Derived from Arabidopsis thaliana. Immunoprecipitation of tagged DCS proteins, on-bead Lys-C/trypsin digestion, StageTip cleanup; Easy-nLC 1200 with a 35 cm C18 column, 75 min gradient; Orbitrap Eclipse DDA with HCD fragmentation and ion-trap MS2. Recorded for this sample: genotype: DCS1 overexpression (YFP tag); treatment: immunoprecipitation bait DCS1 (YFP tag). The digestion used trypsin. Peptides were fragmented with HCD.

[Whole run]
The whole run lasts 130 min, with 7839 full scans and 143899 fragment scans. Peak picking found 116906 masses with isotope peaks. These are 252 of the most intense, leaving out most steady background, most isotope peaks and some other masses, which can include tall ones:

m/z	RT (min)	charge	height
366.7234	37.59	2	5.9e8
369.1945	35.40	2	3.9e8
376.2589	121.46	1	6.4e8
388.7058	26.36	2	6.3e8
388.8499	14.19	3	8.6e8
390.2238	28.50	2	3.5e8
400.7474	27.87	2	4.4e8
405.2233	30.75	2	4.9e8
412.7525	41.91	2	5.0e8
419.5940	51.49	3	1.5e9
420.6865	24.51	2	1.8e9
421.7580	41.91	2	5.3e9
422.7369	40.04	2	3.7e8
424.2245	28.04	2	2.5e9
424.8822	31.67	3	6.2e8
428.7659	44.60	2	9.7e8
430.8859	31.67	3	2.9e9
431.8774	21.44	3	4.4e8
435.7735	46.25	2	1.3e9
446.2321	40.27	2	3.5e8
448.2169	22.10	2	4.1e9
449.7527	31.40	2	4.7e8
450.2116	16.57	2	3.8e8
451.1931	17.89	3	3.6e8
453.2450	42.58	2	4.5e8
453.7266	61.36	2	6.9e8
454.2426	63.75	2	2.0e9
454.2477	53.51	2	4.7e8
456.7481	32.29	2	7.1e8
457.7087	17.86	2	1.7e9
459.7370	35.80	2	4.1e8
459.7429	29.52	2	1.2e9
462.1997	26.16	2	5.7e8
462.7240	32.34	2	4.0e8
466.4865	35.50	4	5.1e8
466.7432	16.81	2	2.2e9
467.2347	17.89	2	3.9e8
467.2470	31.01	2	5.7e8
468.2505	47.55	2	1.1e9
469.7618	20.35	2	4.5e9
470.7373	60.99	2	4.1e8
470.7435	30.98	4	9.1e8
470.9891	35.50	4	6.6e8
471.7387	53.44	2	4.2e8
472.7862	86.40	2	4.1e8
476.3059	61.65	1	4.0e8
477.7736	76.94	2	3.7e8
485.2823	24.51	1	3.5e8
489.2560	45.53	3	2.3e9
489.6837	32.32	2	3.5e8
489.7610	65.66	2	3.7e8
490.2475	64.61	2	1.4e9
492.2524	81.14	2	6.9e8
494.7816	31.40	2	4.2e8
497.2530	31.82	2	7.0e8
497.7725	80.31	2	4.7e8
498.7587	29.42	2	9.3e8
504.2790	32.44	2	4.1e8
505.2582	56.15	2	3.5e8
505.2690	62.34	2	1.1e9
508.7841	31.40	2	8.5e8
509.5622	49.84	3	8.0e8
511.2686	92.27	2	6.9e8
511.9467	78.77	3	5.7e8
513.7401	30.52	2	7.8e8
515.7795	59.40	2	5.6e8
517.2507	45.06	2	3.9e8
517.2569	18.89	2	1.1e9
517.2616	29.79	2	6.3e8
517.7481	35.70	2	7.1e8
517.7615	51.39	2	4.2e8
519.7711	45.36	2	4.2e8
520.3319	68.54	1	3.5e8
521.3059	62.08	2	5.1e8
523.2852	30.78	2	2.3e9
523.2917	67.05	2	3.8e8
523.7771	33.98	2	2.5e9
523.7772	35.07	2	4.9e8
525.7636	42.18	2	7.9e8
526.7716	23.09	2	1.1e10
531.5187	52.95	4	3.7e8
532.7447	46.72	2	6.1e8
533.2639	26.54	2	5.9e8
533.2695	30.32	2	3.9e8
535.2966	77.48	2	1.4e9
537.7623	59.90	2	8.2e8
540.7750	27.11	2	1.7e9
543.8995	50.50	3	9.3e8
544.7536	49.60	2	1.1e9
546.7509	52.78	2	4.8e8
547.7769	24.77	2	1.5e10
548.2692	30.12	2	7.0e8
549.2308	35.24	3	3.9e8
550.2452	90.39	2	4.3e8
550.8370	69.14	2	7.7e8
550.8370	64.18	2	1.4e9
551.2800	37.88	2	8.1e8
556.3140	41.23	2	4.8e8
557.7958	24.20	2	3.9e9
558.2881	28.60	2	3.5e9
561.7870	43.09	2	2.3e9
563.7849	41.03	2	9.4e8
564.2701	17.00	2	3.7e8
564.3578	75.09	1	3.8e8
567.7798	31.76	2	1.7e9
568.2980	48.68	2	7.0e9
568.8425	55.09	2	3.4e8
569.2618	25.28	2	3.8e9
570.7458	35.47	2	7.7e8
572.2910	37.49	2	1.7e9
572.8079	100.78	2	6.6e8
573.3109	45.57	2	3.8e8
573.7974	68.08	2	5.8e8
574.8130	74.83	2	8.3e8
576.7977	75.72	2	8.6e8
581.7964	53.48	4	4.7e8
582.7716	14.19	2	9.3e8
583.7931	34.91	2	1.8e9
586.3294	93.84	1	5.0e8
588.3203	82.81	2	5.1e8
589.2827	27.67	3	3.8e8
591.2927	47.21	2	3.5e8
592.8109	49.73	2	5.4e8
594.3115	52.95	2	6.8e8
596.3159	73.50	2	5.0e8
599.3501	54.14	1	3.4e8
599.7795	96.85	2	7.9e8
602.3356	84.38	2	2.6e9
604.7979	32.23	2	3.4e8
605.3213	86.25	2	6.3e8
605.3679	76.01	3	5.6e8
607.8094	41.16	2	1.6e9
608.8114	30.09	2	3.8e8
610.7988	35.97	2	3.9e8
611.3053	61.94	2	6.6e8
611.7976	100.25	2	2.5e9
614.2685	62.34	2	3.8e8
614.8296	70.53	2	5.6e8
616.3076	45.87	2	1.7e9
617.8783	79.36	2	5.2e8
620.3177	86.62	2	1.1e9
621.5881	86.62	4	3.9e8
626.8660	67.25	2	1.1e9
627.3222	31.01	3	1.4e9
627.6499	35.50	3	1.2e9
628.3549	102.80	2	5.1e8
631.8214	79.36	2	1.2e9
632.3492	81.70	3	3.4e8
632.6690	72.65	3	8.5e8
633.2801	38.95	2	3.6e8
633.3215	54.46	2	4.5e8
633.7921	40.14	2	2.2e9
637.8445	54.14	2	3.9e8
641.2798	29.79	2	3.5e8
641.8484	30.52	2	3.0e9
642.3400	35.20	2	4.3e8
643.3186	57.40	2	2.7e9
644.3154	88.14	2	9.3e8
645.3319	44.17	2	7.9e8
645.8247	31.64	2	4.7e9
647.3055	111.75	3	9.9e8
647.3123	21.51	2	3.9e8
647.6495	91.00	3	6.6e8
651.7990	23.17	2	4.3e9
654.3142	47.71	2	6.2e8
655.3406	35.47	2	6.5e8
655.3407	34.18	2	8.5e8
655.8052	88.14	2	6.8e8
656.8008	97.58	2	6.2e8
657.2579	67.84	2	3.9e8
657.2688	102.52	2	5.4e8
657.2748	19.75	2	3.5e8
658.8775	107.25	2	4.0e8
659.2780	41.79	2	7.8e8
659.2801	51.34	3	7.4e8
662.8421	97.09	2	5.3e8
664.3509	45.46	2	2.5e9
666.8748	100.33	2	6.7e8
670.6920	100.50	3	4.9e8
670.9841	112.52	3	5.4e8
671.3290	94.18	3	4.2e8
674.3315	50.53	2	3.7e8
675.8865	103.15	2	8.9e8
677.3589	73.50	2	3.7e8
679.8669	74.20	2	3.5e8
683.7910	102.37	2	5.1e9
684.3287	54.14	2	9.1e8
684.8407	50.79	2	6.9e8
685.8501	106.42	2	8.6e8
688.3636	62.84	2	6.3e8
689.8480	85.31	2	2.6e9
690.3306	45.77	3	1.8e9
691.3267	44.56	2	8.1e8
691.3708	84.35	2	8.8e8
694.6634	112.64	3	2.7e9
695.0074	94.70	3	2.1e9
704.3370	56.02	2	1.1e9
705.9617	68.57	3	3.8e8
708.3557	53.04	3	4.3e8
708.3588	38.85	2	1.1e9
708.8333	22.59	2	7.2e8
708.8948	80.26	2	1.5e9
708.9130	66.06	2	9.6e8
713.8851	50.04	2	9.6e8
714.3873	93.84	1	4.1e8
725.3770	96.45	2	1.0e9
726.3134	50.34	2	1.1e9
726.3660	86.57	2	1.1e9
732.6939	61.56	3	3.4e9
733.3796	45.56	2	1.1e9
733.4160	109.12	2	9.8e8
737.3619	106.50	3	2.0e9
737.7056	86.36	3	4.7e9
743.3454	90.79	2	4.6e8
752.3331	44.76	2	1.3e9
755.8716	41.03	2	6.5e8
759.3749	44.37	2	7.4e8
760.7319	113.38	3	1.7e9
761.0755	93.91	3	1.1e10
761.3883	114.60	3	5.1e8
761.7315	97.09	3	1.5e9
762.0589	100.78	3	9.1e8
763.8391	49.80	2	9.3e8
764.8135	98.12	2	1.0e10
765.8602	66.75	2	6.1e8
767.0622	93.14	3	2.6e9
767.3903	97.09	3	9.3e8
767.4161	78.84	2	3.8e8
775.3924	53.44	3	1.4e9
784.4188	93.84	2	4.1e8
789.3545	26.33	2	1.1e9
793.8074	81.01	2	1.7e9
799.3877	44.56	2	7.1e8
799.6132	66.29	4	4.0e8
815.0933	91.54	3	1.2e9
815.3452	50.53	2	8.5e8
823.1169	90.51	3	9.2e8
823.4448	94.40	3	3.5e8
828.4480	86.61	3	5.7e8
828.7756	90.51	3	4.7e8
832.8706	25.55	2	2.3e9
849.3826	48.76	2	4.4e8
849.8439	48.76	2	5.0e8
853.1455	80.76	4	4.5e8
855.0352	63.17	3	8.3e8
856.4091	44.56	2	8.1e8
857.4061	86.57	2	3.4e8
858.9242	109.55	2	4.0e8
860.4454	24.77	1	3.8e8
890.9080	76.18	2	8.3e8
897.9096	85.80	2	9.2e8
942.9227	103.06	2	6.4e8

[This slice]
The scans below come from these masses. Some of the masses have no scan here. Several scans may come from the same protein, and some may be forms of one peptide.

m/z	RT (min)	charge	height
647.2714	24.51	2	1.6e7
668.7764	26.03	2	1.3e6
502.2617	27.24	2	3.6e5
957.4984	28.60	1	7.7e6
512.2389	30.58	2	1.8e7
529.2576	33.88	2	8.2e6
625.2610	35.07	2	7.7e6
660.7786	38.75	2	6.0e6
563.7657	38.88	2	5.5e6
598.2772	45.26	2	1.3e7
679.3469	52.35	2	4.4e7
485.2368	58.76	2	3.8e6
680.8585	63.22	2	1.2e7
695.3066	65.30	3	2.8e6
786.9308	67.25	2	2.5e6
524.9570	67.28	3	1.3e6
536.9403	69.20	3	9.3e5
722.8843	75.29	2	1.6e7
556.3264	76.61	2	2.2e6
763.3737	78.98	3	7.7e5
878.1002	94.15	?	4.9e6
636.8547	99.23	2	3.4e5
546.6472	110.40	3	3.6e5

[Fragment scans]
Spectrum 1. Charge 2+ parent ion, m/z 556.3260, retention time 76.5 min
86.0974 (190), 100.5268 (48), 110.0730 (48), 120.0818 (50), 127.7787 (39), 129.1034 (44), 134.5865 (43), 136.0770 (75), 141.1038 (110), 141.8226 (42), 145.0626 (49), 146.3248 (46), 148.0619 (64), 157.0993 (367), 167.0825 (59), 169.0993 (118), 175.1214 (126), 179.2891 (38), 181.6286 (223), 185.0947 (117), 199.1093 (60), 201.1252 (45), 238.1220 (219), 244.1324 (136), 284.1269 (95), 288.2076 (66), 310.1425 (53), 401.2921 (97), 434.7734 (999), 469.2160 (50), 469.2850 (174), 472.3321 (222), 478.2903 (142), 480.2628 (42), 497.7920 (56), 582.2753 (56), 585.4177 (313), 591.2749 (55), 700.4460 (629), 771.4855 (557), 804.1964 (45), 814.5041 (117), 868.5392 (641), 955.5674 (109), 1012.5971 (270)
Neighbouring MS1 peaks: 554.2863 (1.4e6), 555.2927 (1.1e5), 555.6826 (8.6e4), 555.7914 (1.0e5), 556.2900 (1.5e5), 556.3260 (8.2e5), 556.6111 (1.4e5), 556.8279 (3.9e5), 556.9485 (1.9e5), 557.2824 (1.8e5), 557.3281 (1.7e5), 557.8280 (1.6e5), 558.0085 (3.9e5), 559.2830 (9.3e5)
Fragment matches: y1+ 175.1214; y2+ 288.2076; y3+ 401.2921; y4+ 472.3321; y5+ 585.4177; y6+ 700.4460; y7+ 771.4855; y8+ 868.5392; y8++ 434.7734; y9+ 955.5674; y9++ 478.2903; y10+ 1012.5971; b2+ 157.0993; b3+ 244.1324; y9-H2O++ 469.2850; y10-H2O++ 497.7920; a2+ 129.1034; int. PA-CO 141.1038; int. GS 145.0626; int. SP-H2O 167.0825; int. PA 169.0993; int. SP 185.0947; int. PAD 284.1269; L/I immonium 86.0974
Top candidate: VGSPADLALIR [0.99]

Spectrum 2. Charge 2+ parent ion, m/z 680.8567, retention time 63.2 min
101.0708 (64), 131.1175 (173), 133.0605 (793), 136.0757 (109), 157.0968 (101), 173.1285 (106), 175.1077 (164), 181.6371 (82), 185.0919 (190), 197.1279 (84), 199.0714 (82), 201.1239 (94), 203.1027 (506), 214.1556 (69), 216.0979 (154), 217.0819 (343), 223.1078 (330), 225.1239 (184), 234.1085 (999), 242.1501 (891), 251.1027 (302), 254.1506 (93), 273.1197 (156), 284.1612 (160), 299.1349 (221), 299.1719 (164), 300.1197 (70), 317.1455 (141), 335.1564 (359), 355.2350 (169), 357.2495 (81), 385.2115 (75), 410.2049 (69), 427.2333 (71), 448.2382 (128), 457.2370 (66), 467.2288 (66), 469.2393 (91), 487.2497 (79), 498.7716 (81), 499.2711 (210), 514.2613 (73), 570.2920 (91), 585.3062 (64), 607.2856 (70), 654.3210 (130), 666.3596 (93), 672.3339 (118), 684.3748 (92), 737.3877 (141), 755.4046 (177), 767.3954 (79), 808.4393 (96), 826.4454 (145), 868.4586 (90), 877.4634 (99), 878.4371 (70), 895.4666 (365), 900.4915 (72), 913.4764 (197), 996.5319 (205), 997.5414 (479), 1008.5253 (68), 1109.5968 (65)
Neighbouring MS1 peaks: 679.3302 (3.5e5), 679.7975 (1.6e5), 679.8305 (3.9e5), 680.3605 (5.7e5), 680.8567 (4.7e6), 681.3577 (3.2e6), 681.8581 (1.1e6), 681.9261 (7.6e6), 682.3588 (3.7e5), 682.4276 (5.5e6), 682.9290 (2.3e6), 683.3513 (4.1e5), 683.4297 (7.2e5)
Fragment matches: y1+ 133.0605; y2+ 234.1085; y3+ 335.1564; y4+ 448.2382; b2+ 242.1501; b3+ 355.2350; b7+ 684.3748; b8+ 755.4046; b9+ 826.4454; b10+ 913.4764; y2-H2O+ 216.0979; y2-NH3+ 217.0819; y3-H2O+ 317.1455; b2-NH3+ 225.1239; b7-H2O+ 666.3596; b8-H2O+ 737.3877; b9-H2O+ 808.4393; b10-H2O+ 895.4666; b12-H2O+ 1109.5968; a2+ 214.1556; int. SI-CO 173.1285; int. TT-CO 175.1077; int. TT-H2O 185.0919; int. SI 201.1239; int. TT 203.1027; int. QGS 273.1197; int. QLG 299.1719; int. QLGQ 427.2333; Q immonium 101.0708
Top candidate: IQLGQGSAASITTN [0.99]

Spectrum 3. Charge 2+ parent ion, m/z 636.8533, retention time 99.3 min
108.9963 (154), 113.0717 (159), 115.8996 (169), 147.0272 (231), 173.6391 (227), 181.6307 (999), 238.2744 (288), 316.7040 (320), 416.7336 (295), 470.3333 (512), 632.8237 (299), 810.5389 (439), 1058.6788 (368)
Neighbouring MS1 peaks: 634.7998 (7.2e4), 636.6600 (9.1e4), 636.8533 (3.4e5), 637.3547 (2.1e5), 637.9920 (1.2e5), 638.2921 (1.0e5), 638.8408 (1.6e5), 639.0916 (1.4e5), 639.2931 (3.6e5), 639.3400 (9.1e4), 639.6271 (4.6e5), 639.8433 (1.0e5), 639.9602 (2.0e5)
Fragment matches: y4+ 470.3333; y7+ 810.5389
Top candidate: M[Oxidation]WELVQPLLK [0.50]; else MW[Oxidation]ELVQPLLK [0.10]; else another sequence or form [0.40]

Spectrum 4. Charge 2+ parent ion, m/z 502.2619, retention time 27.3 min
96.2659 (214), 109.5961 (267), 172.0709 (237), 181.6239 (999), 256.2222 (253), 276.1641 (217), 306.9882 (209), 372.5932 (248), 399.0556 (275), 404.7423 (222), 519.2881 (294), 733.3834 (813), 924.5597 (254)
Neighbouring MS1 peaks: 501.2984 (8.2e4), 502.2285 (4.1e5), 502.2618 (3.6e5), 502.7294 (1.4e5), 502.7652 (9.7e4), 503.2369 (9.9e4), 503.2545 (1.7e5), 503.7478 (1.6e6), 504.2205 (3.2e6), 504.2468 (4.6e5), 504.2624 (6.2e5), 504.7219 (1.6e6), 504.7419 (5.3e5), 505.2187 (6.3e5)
Fragment matches: y2+ 276.1641; y5+ 519.2881; y7+ 733.3834; b2+ 172.0709
Top candidate: NGVDVVSGTR [0.90]

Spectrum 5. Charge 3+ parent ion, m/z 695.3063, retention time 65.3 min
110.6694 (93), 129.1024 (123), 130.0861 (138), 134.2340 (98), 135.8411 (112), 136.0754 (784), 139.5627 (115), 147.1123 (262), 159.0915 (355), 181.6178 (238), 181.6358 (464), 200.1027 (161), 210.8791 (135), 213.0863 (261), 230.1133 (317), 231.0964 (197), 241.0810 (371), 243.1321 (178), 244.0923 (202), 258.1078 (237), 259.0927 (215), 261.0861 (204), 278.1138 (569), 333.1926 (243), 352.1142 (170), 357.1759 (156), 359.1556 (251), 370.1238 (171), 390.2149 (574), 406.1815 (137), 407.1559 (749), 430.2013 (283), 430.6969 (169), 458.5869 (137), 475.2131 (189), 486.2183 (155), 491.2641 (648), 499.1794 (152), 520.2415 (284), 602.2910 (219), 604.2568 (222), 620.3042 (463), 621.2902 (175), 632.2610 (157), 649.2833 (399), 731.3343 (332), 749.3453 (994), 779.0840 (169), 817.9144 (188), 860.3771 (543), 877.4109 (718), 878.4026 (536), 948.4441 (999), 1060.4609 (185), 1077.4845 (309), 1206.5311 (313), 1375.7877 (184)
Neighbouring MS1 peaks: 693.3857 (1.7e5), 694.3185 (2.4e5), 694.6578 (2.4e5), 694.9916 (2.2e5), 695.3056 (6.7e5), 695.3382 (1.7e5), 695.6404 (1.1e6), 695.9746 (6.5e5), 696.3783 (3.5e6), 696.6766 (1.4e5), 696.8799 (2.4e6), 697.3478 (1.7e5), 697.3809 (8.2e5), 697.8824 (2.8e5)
Fragment matches: y1+ 147.1123; y2+ 333.1926; y3+ 390.2149; y4+ 491.2641; y5+ 620.3042; y6+ 749.3453; y7+ 877.4109; y8+ 948.4441; y9+ 1077.4845; y10+ 1206.5311; b2+ 278.1138; b3+ 407.1559; b4+ 520.2415; b5+ 649.2833; y1-H2O+ 129.1024; y1-NH3+ 130.0861; y5-H2O+ 602.2910; y6-H2O+ 731.3343; y7-H2O++ 430.2013; y7-NH3++ 430.6969; y9-NH3+ 1060.4609; b2-NH3+ 261.0861; b5-NH3+ 632.2610; b7-H2O+ 860.3771; a5+ 621.2902; int. AQ 200.1027; int. ET-H2O 213.0863; int. TQ 230.1133; int. ET 231.0964; int. EE-H2O 241.0810; int. EL 243.1321; int. NE 244.0923; int. QE 258.1078; int. EE 259.0927; int. NEL 357.1759; int. ETQ 359.1556; int. NELE 486.2183; Y immonium 136.0754; W immonium 159.0915
Top candidate: YNELETQEEAQEETGWK [0.99]

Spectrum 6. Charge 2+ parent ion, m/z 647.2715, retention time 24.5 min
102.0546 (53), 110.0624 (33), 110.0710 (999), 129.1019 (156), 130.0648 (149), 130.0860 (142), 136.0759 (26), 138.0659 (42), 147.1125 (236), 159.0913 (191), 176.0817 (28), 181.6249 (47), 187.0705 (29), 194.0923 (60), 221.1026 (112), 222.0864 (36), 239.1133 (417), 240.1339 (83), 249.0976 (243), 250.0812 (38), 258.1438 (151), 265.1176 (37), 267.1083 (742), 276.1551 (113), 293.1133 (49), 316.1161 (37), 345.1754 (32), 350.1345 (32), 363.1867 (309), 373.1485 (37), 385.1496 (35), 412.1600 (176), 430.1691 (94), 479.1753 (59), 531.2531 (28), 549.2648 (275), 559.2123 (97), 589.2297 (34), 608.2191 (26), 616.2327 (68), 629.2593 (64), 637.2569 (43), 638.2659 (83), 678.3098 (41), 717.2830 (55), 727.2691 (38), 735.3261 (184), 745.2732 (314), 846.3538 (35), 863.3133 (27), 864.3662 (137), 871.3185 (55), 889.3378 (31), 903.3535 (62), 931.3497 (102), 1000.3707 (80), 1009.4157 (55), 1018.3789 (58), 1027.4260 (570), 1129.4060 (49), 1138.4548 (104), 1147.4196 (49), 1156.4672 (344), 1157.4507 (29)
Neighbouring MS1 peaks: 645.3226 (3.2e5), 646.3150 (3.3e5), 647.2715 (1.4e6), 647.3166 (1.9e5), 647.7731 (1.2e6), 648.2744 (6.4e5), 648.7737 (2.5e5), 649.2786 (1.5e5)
Fragment matches: y1+ 147.1125; y2+ 276.1551; y3+ 363.1867; y4+ 549.2648; y5+ 678.3098; y6+ 735.3261; y7+ 864.3662; y8+ 1027.4260; y9+ 1156.4672; b2+ 267.1083; b3+ 430.1691; b4+ 559.2123; b5+ 616.2327; b6+ 745.2732; b6++ 373.1485; b7+ 931.3497; b8+ 1018.3789; b9+ 1147.4196; y1-H2O+ 129.1019; y1-NH3+ 130.0860; y2-H2O+ 258.1438; y3-H2O+ 345.1754; y4-H2O+ 531.2531; y7-H2O+ 846.3538; y8-H2O+ 1009.4157; y9-H2O+ 1138.4548; b2-H2O+ 249.0976; b3-H2O+ 412.1600; b6-H2O+ 727.2691; b8-H2O+ 1000.3707; b9-H2O+ 1129.4060; a2+ 239.1133; a6+ 717.2830; a7+ 903.3535; precursor-H2O++ 638.2659; int. EG 187.0705; int. EY-CO 265.1176; int. EY 293.1133; int. YEG 350.1345; int. EYEG 479.1753; E immonium 102.0546; H immonium 110.0710; Y immonium 136.0759; W immonium 159.0913
Top candidate: HEYEGEWSEK [0.99]

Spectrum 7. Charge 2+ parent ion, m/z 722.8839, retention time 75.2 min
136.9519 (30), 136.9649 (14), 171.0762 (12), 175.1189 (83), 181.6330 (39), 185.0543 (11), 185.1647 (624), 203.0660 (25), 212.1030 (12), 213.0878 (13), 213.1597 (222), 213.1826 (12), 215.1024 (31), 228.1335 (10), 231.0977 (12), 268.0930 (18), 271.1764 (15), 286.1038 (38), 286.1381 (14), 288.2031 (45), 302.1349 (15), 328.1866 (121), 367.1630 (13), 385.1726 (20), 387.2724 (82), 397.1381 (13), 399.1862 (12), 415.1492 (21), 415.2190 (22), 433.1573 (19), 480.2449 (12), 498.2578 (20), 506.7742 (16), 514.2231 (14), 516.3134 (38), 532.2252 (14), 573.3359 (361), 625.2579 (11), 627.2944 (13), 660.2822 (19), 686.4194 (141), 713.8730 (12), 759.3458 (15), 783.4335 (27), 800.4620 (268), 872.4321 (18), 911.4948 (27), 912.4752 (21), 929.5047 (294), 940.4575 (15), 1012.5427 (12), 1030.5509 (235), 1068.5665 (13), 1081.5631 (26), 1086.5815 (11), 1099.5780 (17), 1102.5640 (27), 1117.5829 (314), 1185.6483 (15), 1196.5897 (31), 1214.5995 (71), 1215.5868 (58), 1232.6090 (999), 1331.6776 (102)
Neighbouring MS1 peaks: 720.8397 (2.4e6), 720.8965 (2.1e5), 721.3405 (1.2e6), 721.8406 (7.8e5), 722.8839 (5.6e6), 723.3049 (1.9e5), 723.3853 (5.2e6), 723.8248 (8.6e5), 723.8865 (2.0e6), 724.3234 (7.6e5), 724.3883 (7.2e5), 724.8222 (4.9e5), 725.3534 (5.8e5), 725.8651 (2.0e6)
Fragment matches: y1+ 175.1189; y2+ 288.2031; y3+ 387.2724; y4+ 516.3134; y5+ 573.3359; y6+ 686.4194; y7+ 800.4620; y8+ 929.5047; y9+ 1030.5509; y10+ 1117.5829; y11+ 1232.6090; y12+ 1331.6776; b2+ 213.1597; b3+ 328.1866; b4+ 415.2190; b7+ 759.3458; b8+ 872.4321; y2-NH3+ 271.1764; y7-NH3+ 783.4335; y8-H2O+ 911.4948; y8-NH3+ 912.4752; y9-H2O+ 1012.5427; y9-H2O++ 506.7742; y10-H2O+ 1099.5780; y11-H2O+ 1214.5995; y11-NH3+ 1215.5868; b5-H2O+ 498.2578; b6-H2O+ 627.2944; a2+ 185.1647; precursor-H2O++ 713.8730; int. DS-H2O 185.0543; int. DS 203.0660; int. TE-H2O 213.0878; int. VD 215.1024; int. NL 228.1335; int. TE 231.0977; int. GEV 286.1381; int. VDS 302.1349; int. DSTE 433.1573
Top candidate: IVDSTENLGEVLR [0.99]

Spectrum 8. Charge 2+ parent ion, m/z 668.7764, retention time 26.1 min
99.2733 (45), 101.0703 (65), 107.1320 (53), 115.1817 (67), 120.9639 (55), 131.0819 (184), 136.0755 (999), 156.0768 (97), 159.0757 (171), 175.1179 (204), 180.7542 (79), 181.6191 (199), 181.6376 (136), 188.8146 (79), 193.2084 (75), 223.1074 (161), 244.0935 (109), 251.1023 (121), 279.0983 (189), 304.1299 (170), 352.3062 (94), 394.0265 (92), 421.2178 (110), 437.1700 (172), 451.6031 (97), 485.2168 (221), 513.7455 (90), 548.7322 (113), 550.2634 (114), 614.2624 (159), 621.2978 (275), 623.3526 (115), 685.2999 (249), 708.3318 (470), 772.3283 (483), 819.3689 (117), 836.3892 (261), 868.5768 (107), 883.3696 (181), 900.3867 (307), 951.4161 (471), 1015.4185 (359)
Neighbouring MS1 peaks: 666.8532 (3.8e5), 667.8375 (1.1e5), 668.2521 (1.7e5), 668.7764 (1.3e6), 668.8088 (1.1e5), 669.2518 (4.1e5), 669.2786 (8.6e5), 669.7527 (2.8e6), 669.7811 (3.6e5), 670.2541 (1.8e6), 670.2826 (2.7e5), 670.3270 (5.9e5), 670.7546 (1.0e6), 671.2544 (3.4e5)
Fragment matches: y1+ 175.1179; y3+ 485.2168; y4+ 614.2624; y5+ 685.2999; y6+ 772.3283; y7+ 900.3867; b2+ 159.0757; b4+ 437.1700; b9+ 1015.4185; y3-CH4SO+ 421.2178; y4-CH4SO+ 550.2634; y5-CH4SO+ 621.2978; y6-CH4SO+ 708.3318; y7-CH4SO+ 836.3892; y7-NH3+ 883.3696; y8-CH4SO+ 951.4161; b3-H2O+ 304.1299; a2+ 131.0819; int. SY-CO 223.1074; int. DQ 244.0935; int. SY 251.1023; int. YD 279.0983; Q immonium 101.0703; Y immonium 136.0755
Top candidate: ASYDQSAEYM[Oxidation]R [0.99]

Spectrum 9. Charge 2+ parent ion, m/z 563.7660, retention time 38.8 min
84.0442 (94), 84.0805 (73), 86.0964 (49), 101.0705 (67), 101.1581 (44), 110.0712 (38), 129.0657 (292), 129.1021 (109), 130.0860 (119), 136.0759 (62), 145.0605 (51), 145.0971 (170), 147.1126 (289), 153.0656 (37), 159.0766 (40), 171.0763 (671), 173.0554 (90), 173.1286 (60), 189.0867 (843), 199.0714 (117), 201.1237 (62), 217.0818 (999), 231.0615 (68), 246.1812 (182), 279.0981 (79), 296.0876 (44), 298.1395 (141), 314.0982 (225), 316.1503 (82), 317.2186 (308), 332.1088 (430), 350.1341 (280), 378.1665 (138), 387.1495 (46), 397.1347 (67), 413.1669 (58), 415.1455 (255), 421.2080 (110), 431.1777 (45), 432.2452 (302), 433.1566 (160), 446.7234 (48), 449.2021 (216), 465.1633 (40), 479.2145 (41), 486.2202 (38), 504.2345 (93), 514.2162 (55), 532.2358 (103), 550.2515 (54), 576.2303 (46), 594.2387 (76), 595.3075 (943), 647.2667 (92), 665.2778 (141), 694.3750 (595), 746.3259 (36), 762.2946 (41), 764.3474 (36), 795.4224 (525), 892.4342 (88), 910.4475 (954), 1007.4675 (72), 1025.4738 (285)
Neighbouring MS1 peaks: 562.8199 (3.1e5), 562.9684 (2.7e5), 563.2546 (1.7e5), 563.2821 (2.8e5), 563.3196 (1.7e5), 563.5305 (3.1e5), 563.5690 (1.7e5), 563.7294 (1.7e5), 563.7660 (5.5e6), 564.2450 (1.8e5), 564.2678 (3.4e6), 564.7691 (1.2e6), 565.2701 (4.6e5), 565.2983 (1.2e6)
Fragment matches: y1+ 147.1126; y2+ 246.1812; y3+ 317.2186; y4+ 432.2452; y5+ 595.3075; y6+ 694.3750; y7+ 795.4224; y8+ 910.4475; y9+ 1025.4738; b2+ 217.0818; b3+ 332.1088; b4+ 433.1566; y1-H2O+ 129.1021; y1-NH3+ 130.0860; y8-H2O+ 892.4342; y8-H2O++ 446.7234; y9-H2O+ 1007.4675; y9-H2O++ 504.2345; b2-H2O+ 199.0714; b3-H2O+ 314.0982; b4-H2O+ 415.1455; b5-H2O+ 514.2162; a2+ 189.0867; int. TV-CO 173.1286; int. TV 201.1237; int. DD 231.0615; int. YD 279.0981; int. DTV-H2O 298.1395; int. DTV 316.1503; int. YDA 350.1341; int. VYD 378.1665; int. DDTV 431.1777; int. VYDA 449.2021; int. DTVY 479.2145; K-NH3 immonium 84.0805; Y immonium 136.0759
Top candidate: TDDTVYDAVK [0.99]

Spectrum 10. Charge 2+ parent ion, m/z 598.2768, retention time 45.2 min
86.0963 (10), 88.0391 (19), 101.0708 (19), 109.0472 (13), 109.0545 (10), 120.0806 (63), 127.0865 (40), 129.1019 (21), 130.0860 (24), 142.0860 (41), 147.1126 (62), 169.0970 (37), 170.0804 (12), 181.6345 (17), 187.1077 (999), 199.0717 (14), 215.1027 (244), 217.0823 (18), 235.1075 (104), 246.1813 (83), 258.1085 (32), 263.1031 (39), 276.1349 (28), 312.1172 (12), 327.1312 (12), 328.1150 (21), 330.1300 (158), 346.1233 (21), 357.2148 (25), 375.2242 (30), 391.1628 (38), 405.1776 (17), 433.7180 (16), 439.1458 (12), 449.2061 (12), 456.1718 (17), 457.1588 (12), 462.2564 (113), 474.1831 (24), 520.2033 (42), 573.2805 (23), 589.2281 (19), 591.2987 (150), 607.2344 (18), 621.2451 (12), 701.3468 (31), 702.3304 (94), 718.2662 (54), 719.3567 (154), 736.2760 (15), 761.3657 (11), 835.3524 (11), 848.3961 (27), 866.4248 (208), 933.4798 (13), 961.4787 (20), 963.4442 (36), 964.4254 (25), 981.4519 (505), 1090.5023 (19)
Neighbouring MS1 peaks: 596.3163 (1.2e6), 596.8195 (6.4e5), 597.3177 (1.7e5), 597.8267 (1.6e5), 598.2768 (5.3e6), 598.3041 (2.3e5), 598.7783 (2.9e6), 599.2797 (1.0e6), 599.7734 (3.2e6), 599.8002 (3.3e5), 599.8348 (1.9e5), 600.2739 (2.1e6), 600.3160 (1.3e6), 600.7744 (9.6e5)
Fragment matches: y1+ 147.1126; y2+ 246.1813; y3+ 375.2242; y4+ 462.2564; y5+ 591.2987; y6+ 719.3567; y7+ 866.4248; y7++ 433.7180; y8+ 981.4519; b2+ 215.1027; b3+ 330.1300; y1-H2O+ 129.1019; y1-NH3+ 130.0860; y3-H2O+ 357.2148; y6-H2O+ 701.3468; y6-NH3+ 702.3304; y8-H2O+ 963.4442; y8-NH3+ 964.4254; b3-H2O+ 312.1172; a1+ 88.0391; a2+ 187.1077; int. ES-H2O 199.0717; int. ES 217.0823; int. DF-CO 235.1075; int. QE 258.1085; int. DF 263.1031; int. FQ 276.1349; int. ESE-H2O 328.1150; int. ESE 346.1233; int. DFQ 391.1628; int. FQE 405.1776; int. QESE 474.1831; int. DFQE 520.2033; Q immonium 101.0708; F immonium 120.0806
Top candidate: DVDFQESEVK [0.99]

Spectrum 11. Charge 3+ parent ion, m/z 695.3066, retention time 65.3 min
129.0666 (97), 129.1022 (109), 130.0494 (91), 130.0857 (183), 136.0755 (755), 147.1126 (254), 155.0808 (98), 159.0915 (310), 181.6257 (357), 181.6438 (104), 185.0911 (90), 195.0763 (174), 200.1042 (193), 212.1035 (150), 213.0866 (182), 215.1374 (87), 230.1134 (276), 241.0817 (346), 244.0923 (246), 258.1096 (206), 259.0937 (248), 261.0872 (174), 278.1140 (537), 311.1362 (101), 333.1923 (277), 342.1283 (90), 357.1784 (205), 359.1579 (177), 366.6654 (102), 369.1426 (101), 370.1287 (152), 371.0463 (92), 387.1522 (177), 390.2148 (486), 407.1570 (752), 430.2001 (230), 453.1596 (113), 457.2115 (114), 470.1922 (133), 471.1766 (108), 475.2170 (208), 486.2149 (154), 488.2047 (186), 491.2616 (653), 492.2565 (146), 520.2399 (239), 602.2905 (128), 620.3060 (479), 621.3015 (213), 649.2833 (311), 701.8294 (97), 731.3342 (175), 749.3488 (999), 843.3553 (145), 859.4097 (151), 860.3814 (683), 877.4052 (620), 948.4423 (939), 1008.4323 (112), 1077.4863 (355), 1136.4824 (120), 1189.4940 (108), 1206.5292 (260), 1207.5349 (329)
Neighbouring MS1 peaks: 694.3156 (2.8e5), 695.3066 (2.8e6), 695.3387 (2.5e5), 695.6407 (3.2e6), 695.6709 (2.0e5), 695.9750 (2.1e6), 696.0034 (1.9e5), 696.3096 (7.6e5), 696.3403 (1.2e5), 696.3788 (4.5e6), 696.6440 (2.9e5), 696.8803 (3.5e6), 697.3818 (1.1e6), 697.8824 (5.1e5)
The same precursor as scan 5 and at about the same time. The peaks in common include scan 5's y3+, y4+, y5+, y6+, y7+, y8+, y9+ and y10+.
Fragment matches: y1+ 147.1126; y2+ 333.1923; y3+ 390.2148; y4+ 491.2616; y5+ 620.3060; y6+ 749.3488; y7+ 877.4052; y8+ 948.4423; y9+ 1077.4863; y10+ 1206.5292; b2+ 278.1140; b3+ 407.1570; b4+ 520.2399; b5+ 649.2833; b9+ 1136.4824; y1-H2O+ 129.1022; y1-NH3+ 130.0857; y5-H2O+ 602.2905; y6-H2O+ 731.3342; y6-NH3++ 366.6654; y7-H2O++ 430.2001; b2-NH3+ 261.0872; b7-H2O+ 860.3814; b10-H2O+ 1189.4940; int. AQ 200.1042; int. TQ-H2O 212.1035; int. TQ 230.1134; int. EE-H2O 241.0817; int. NE 244.0923; int. QE 258.1096; int. EE 259.0937; int. NEL 357.1784; int. ETQ 359.1579; int. QEE-H2O 369.1426; int. QEE 387.1522; Y immonium 136.0755; W immonium 159.0915; y10+ isotope 1207.5349
Top candidate: YNELETQEEAQEETGWK [0.99]

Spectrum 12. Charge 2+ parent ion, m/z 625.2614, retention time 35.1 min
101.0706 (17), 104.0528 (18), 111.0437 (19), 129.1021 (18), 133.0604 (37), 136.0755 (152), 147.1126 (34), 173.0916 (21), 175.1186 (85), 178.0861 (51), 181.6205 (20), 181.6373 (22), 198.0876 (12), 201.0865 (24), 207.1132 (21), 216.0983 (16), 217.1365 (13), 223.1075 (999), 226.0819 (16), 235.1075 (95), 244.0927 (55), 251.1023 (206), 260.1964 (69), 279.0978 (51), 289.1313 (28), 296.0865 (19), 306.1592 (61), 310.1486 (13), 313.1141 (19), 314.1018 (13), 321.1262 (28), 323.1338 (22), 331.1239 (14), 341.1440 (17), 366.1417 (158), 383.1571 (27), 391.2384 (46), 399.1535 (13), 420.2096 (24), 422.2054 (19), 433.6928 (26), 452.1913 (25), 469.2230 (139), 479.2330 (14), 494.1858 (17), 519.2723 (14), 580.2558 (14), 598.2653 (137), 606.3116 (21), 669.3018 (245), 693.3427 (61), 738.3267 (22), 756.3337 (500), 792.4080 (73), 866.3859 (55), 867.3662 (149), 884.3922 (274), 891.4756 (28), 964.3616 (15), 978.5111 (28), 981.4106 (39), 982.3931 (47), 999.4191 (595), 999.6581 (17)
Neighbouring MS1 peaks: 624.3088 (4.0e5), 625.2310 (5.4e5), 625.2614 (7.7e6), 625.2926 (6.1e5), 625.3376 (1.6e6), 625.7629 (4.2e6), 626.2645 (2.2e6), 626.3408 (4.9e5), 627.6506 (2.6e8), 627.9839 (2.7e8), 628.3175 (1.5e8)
Fragment matches: y1+ 175.1186; y2+ 306.1592; y3+ 469.2230; y4+ 598.2653; y5+ 669.3018; y6+ 756.3337; y7+ 884.3922; y8+ 999.4191; b2+ 251.1023; b4+ 494.1858; y2-NH3+ 289.1313; y3-NH3+ 452.1913; y4-H2O+ 580.2558; y6-H2O+ 738.3267; y7-H2O+ 866.3859; y7-NH3+ 867.3662; y7-H2O++ 433.6928; y8-H2O+ 981.4106; y8-NH3+ 982.3931; a2+ 223.1075; int. AE-CO 173.0916; int. QS-H2O 198.0876; int. AE 201.0865; int. QS 216.0983; int. DQ 244.0927; int. YD 279.0978; int. DQS-H2O 313.1141; int. DQS 331.1239; Q immonium 101.0706; M immonium 104.0528; Y immonium 136.0755
Top candidate: SYDQSAEYMR [0.99]

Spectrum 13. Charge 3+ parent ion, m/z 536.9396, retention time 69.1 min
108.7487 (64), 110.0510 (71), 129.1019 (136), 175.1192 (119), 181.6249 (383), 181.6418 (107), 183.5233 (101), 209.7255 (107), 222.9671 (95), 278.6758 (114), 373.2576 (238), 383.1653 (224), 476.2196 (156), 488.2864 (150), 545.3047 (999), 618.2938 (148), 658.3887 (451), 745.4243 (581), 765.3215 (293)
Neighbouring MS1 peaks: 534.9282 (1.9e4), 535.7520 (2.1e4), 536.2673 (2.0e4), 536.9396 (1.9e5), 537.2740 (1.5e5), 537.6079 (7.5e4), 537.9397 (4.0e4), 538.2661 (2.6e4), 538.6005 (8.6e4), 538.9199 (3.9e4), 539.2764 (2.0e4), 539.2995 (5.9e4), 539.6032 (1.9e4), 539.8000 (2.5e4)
Fragment matches: y1+ 175.1192; y3+ 373.2576; y4+ 488.2864; y5+ 545.3047; y6+ 658.3887; y7+ 745.4243; b6+ 618.2938; b7+ 765.3215; b7++ 383.1653; b9++ 476.2196
Top candidate: DKGM[Oxidation]IGM[Oxidation]VSIGDVVR [0.99]

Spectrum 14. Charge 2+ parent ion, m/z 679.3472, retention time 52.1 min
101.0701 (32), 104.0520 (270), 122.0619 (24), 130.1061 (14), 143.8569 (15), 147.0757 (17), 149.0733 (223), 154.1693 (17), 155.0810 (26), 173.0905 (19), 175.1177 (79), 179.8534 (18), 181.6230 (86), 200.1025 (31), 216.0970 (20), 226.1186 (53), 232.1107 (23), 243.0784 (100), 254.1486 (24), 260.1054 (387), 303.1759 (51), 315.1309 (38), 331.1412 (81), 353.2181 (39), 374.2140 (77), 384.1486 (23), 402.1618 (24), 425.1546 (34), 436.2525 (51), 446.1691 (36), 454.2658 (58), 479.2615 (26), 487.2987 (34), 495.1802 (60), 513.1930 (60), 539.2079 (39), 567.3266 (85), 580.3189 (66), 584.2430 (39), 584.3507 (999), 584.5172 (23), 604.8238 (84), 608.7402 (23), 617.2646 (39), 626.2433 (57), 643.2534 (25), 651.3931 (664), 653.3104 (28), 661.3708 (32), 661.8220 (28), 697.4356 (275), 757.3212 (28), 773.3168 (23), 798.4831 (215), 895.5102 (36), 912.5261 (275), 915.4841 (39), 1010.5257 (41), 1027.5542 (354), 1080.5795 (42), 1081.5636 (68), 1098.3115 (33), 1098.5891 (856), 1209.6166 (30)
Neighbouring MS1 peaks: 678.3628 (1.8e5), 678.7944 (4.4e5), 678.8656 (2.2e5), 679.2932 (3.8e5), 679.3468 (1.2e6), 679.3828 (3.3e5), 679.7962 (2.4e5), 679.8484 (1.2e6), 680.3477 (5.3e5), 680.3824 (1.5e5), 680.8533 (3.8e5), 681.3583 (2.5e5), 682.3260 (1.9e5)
Fragment matches: y1+ 175.1177; y2+ 303.1759; y3+ 374.2140; y4+ 487.2987; y5+ 584.3507; y6+ 697.4356; y7+ 798.4831; y8+ 912.5261; y9+ 1027.5542; y10+ 1098.5891; b2+ 260.1054; b3+ 331.1412; b4+ 446.1691; y5-NH3+ 567.3266; y9-NH3+ 1010.5257; y10-H2O+ 1080.5795; y10-NH3+ 1081.5636; y11-NH3+ 1209.6166; y11-H2O++ 604.8238; b2-NH3+ 243.0784; b6-H2O+ 643.2534; b7-NH3+ 757.3212; a2+ 232.1107; int. QA 200.1025; int. NT 216.0970; int. QAD 315.1309; int. ADNT 402.1618; Q immonium 101.0701; M immonium 104.0520
Top candidate: MQADNTLPLAQR [0.99]

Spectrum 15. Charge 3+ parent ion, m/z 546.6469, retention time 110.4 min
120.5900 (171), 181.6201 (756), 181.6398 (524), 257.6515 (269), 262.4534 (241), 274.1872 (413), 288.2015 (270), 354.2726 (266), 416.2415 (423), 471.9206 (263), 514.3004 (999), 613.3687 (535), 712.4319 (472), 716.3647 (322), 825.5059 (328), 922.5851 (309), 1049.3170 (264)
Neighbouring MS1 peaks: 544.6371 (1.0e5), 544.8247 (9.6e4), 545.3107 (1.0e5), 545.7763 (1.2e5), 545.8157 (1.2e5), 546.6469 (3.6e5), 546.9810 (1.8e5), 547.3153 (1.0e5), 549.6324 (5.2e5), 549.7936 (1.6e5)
Fragment matches: y4+ 514.3004; y4++ 257.6515; y5+ 613.3687; y6+ 712.4319; y7+ 825.5059; y8+ 922.5851; b6+ 716.3647
Top candidate: M[Oxidation]ILDNLPLVVPIER [0.90]

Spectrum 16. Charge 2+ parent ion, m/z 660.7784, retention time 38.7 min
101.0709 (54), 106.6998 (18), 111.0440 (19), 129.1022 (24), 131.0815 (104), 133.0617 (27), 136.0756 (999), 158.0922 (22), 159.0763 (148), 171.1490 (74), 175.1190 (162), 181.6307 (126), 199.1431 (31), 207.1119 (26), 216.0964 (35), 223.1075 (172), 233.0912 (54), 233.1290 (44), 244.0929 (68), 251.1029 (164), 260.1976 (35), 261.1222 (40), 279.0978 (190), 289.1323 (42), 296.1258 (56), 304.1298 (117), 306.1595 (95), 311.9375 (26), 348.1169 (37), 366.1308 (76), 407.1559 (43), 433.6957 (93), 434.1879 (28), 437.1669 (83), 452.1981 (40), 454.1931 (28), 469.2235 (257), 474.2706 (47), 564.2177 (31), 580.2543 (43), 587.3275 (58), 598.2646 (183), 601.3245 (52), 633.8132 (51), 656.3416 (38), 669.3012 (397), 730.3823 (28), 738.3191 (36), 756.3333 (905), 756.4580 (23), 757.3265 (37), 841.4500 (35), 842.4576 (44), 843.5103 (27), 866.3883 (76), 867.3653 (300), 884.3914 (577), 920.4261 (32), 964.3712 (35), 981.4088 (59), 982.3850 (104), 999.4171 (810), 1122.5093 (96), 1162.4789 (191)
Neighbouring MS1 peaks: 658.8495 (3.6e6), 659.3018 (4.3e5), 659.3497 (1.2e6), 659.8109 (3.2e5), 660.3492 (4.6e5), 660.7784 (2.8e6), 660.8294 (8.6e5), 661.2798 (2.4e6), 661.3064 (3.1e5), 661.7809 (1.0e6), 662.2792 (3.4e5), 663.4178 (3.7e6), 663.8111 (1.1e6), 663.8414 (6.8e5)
Against scan 8, this peptide measures about 16.00 Da lighter. Recurring here: that scan's b2+, b4+ and y1+. Shifted by that mass: scan 8's y3+ to 469.2235, y4+ to 598.2646, y5+ to 669.3012, y6+ to 756.3333, y7+ to 884.3914.
Fragment matches: y1+ 175.1190; y2+ 306.1595; y3+ 469.2235; y4+ 598.2646; y5+ 669.3012; y6+ 756.3333; y7+ 884.3914; y8+ 999.4171; y9+ 1162.4789; b2+ 159.0763; b4+ 437.1669; y1-NH3+ 158.0922; y2-NH3+ 289.1323; y3-NH3+ 452.1981; y4-H2O+ 580.2543; y6-H2O+ 738.3191; y7-H2O+ 866.3883; y7-NH3+ 867.3653; y7-H2O++ 433.6957; y7-NH3++ 434.1879; y8-H2O+ 981.4088; y8-NH3+ 982.3850; b3-H2O+ 304.1298; a2+ 131.0815; int. QS 216.0964; int. SY-CO 223.1075; int. SY-H2O 233.0912; int. DQ 244.0929; int. SY 251.1029; int. YD 279.0978; int. SYD-H2O 348.1169; int. SYD 366.1308; int. YDQ 407.1559; Q immonium 101.0709; Y immonium 136.0756
Top candidate: ASYDQSAEYMR [0.99]

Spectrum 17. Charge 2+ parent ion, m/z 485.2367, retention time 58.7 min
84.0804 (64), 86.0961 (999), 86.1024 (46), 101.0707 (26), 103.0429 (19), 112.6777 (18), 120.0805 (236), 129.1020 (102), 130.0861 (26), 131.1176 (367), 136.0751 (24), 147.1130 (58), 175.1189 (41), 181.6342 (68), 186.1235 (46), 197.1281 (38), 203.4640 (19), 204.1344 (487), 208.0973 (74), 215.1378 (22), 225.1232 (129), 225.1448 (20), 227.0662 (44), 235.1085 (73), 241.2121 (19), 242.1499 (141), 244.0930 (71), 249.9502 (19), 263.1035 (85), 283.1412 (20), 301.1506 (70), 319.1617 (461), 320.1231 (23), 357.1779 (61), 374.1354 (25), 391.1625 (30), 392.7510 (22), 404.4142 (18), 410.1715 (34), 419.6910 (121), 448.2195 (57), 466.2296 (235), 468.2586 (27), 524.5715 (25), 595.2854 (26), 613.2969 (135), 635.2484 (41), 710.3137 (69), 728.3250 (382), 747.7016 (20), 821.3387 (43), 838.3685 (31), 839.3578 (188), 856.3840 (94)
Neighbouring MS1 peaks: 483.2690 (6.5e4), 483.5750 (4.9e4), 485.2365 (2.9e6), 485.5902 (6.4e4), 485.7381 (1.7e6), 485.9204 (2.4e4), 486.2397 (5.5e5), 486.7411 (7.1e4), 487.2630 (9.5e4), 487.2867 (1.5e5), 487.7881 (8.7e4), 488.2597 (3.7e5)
Fragment matches: y1+ 147.1130; y2+ 204.1344; y3+ 319.1617; y4+ 466.2296; y5+ 613.2969; y6+ 728.3250; b3+ 242.1499; b4+ 357.1779; y1-H2O+ 129.1020; y1-NH3+ 130.0861; y2-H2O+ 186.1235; y3-H2O+ 301.1506; y4-H2O+ 448.2195; y5-H2O+ 595.2854; y6-H2O+ 710.3137; int. DF-CO 235.1085; int. DF 263.1035; int. FDG 320.1231; int. DFF 410.1715; K-NH3 immonium 84.0804; L/I immonium 86.0961; F immonium 120.0805
Top candidate: GIADFFDGK [0.40]; else GIDAFFDGK [0.35]; else another sequence or form [0.25]

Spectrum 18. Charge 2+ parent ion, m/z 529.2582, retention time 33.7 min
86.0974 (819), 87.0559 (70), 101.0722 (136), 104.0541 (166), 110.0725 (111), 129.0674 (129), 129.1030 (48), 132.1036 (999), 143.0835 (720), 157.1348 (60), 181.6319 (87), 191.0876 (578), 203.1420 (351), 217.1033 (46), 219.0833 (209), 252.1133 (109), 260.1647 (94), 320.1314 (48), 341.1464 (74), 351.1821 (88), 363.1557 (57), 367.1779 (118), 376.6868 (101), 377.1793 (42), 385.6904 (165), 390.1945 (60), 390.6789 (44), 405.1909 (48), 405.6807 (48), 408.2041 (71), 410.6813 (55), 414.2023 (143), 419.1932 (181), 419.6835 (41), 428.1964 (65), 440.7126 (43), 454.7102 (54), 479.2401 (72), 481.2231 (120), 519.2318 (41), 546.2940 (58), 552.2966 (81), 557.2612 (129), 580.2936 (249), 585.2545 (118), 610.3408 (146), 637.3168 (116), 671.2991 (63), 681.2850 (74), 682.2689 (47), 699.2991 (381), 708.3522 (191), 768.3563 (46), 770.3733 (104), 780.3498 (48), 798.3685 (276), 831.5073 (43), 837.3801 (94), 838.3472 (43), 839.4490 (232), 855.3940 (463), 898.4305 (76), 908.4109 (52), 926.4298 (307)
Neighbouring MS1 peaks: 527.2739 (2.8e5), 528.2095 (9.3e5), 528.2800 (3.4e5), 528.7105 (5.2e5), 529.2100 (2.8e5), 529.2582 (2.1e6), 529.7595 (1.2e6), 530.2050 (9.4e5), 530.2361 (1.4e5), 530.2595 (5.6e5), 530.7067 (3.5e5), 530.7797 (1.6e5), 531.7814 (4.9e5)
Fragment matches: y1+ 132.1036; y2+ 203.1420; y3+ 260.1647; y6+ 610.3408; y8+ 839.4490; b2+ 219.0833; b3+ 320.1314; b5+ 585.2545; b6+ 699.2991; b7+ 798.3685; b8+ 855.3940; b8++ 428.1964; b9+ 926.4298; b6-H2O+ 681.2850; b6-NH3+ 682.2689; b6-H2O++ 341.1464; b7-H2O++ 390.6789; b8-H2O+ 837.3801; b8-H2O++ 419.1932; b8-NH3++ 419.6835; b9-H2O+ 908.4109; b9-H2O++ 454.7102; a2+ 191.0876; a5+ 557.2612; a6+ 671.2991; a7+ 770.3733; a9+ 898.4305; int. GA 129.0674; int. HN 252.1133; int. HNV 351.1821; int. TQH 367.1779; int. HNVG 408.2041; int. QHNV 479.2401; int. TQHN 481.2231; L/I immonium 86.0974; N immonium 87.0559; Q immonium 101.0722; M immonium 104.0541; H immonium 110.0725
Top candidate: SMTQHNVGAL [0.99]

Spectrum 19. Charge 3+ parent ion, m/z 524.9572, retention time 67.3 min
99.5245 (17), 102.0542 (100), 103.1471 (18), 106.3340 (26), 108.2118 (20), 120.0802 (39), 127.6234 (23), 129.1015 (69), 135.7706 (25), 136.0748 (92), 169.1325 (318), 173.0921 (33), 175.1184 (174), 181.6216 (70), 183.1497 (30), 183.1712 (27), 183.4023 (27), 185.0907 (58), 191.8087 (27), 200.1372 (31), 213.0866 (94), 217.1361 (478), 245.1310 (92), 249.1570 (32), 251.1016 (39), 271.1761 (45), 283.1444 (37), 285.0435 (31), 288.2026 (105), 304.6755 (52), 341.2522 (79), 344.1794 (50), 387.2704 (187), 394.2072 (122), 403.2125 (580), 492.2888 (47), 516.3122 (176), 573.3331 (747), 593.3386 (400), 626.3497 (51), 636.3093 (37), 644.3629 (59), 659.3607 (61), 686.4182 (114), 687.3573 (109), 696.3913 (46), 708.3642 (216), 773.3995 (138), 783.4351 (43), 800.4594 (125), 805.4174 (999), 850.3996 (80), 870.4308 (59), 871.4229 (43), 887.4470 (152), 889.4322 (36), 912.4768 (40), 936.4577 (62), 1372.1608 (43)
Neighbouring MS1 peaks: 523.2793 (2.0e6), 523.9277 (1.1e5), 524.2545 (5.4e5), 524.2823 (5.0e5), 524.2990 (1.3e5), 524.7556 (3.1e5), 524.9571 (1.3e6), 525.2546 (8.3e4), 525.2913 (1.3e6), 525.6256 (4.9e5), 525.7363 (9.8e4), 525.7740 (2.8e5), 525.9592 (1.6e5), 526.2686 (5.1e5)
Compared with scan 7, the neutral mass is about 128.10 Da heavier. Shared peaks include that scan's y1+, y2+, y3+, y4+, y5+, y6+ and y7+. Moved by the same mass: scan 7's b2+ to 341.2522 (b3+ here), b7+ to 887.4470 (b8+ here).
Fragment matches: y1+ 175.1184; y2+ 288.2026; y3+ 387.2704; y4+ 516.3122; y5+ 573.3331; y6+ 686.4182; y7+ 800.4594; b3+ 341.2522; b6+ 644.3629; b7+ 773.3995; b8+ 887.4470; y2-NH3+ 271.1761; y7-NH3+ 783.4351; y8-NH3+ 912.4768; b6-H2O+ 626.3497; E immonium 102.0542
Top candidate: KIVDSTENLGEVLR [0.99]

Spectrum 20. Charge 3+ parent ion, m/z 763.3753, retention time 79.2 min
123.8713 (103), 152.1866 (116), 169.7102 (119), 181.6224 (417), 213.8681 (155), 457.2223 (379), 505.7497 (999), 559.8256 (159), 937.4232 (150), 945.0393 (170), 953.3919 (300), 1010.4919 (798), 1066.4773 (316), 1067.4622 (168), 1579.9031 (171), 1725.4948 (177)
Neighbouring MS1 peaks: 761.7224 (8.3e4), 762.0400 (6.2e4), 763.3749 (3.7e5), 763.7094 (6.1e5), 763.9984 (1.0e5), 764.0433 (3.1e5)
Fragment matches: y9++ 457.2223; y10+ 1010.4919; y10++ 505.7497; b9+ 953.3919; b10+ 1066.4773
Top candidate: SDAAHENVELLVPPEGSVPGDR [0.60]; else another sequence or form [0.40]

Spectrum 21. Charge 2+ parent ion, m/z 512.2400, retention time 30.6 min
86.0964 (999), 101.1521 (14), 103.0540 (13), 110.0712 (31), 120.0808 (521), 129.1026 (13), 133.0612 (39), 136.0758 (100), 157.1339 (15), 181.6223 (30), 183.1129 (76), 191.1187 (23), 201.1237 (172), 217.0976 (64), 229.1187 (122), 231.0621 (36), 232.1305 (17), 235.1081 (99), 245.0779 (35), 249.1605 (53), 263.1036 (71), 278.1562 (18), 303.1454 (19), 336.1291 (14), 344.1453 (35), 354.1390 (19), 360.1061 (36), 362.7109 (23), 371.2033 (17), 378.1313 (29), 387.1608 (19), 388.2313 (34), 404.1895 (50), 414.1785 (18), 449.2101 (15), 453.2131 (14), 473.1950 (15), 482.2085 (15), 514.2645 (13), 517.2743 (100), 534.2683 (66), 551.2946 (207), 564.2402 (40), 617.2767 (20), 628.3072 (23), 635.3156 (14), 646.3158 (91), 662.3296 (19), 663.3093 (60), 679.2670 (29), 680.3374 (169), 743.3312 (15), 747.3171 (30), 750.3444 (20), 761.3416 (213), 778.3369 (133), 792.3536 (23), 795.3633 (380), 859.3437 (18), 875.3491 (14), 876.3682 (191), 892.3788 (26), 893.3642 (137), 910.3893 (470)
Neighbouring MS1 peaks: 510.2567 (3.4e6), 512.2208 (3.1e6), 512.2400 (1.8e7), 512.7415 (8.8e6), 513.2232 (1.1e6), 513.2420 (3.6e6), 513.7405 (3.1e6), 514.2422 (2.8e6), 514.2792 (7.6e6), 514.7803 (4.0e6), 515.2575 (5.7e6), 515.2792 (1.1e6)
Fragment matches: y1+ 133.0612; y2+ 232.1305; y3+ 388.2313; y4+ 551.2946; y5+ 680.3374; y6+ 795.3633; y7+ 910.3893; b2+ 229.1187; b3+ 344.1453; b6+ 792.3536; y3-NH3+ 371.2033; y4-NH3+ 534.2683; y5-H2O+ 662.3296; y5-NH3+ 663.3093; y6-NH3+ 778.3369; y7-H2O+ 892.3788; y7-NH3+ 893.3642; a2+ 201.1237; int. DD 231.0621; int. DE 245.0779; int. DDE 360.1061; int. DEYR 564.2402; L/I immonium 86.0964; Y immonium 136.0758
Top candidate: IDDEYRVN [0.99]

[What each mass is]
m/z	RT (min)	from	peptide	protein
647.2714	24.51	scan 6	HEYEGEWSEK	chorismate mutase (A0A7G2FDR8)
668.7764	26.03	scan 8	ASYDQSAEYM[Oxidation]R	DTC
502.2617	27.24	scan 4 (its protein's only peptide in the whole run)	NGVDVVSGTR	RBOHD (rests on one peptide)
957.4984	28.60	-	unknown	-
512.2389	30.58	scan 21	IDDEYRVN	chorismate mutase (A0A7G2FDR8) (or a close relative)
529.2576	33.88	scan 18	SMTQHNVGAL	chorismate mutase (A0A7G2FDR8)
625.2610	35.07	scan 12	SYDQSAEYMR	DTC
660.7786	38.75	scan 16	ASYDQSAEYMR	DTC
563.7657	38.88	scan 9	TDDTVYDAVK	chorismate mutase (A0A7G2FDR8)
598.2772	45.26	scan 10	DVDFQESEVK	chorismate mutase (A0A7G2FDR8) (or a close relative)
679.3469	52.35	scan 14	MQADNTLPLAQR	DTC
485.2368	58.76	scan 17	GIADFFDGK (only a guess)	-
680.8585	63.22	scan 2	IQLGQGSAASITTN	DTC
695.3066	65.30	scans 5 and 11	YNELETQEEAQEETGWK	chorismate mutase (A0A7G2FDR8) (or a close relative)
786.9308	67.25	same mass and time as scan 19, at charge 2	KIVDSTENLGEVLR	chorismate mutase (A0A7G2FDR8) (or a close relative)
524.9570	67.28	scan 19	KIVDSTENLGEVLR	chorismate mutase (A0A7G2FDR8) (or a close relative)
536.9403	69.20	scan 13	DKGM[Oxidation]IGM[Oxidation]VSIGDVVR	chorismate mutase (A0A7G2FDR8)
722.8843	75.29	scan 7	IVDSTENLGEVLR	chorismate mutase (A0A7G2FDR8) (or a close relative)
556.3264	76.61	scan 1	VGSPADLALIR	DTC
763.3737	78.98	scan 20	SDAAHENVELLVPPEGSVPGDR (uncertain)	F24G16.250, if the peptide is right
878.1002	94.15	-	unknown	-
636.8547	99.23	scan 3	M[Oxidation]WELVQPLLK (only a guess)	F24G16.250, if the peptide is right
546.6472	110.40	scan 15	M[Oxidation]ILDNLPLVVPIER	chorismate mutase (A0A7G2FDR8) (or a close relative)

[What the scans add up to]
- Scans 1, 2, 8, 12, 14 and 16: 5 peptides of Mitochondrial dicarboxylate/tricarboxylate transporter DTC (DTC, Q9C5M0). These scans cover residues 42-55, 122-144 and 186-196 of its 298 residues.
- Scans 5, 6, 7, 9, 10, 11, 13, 15, 18, 19 and 21: 10 peptides of chorismate mutase (AT9943_LOCUS18837, A0A7G2FDR8). These scans cover residues 357-376, 451-465, 563-576, 615-636, 701-710, 744-753 and 803-819 of its 1133 residues. 6 of the peptides could also come from a close relative.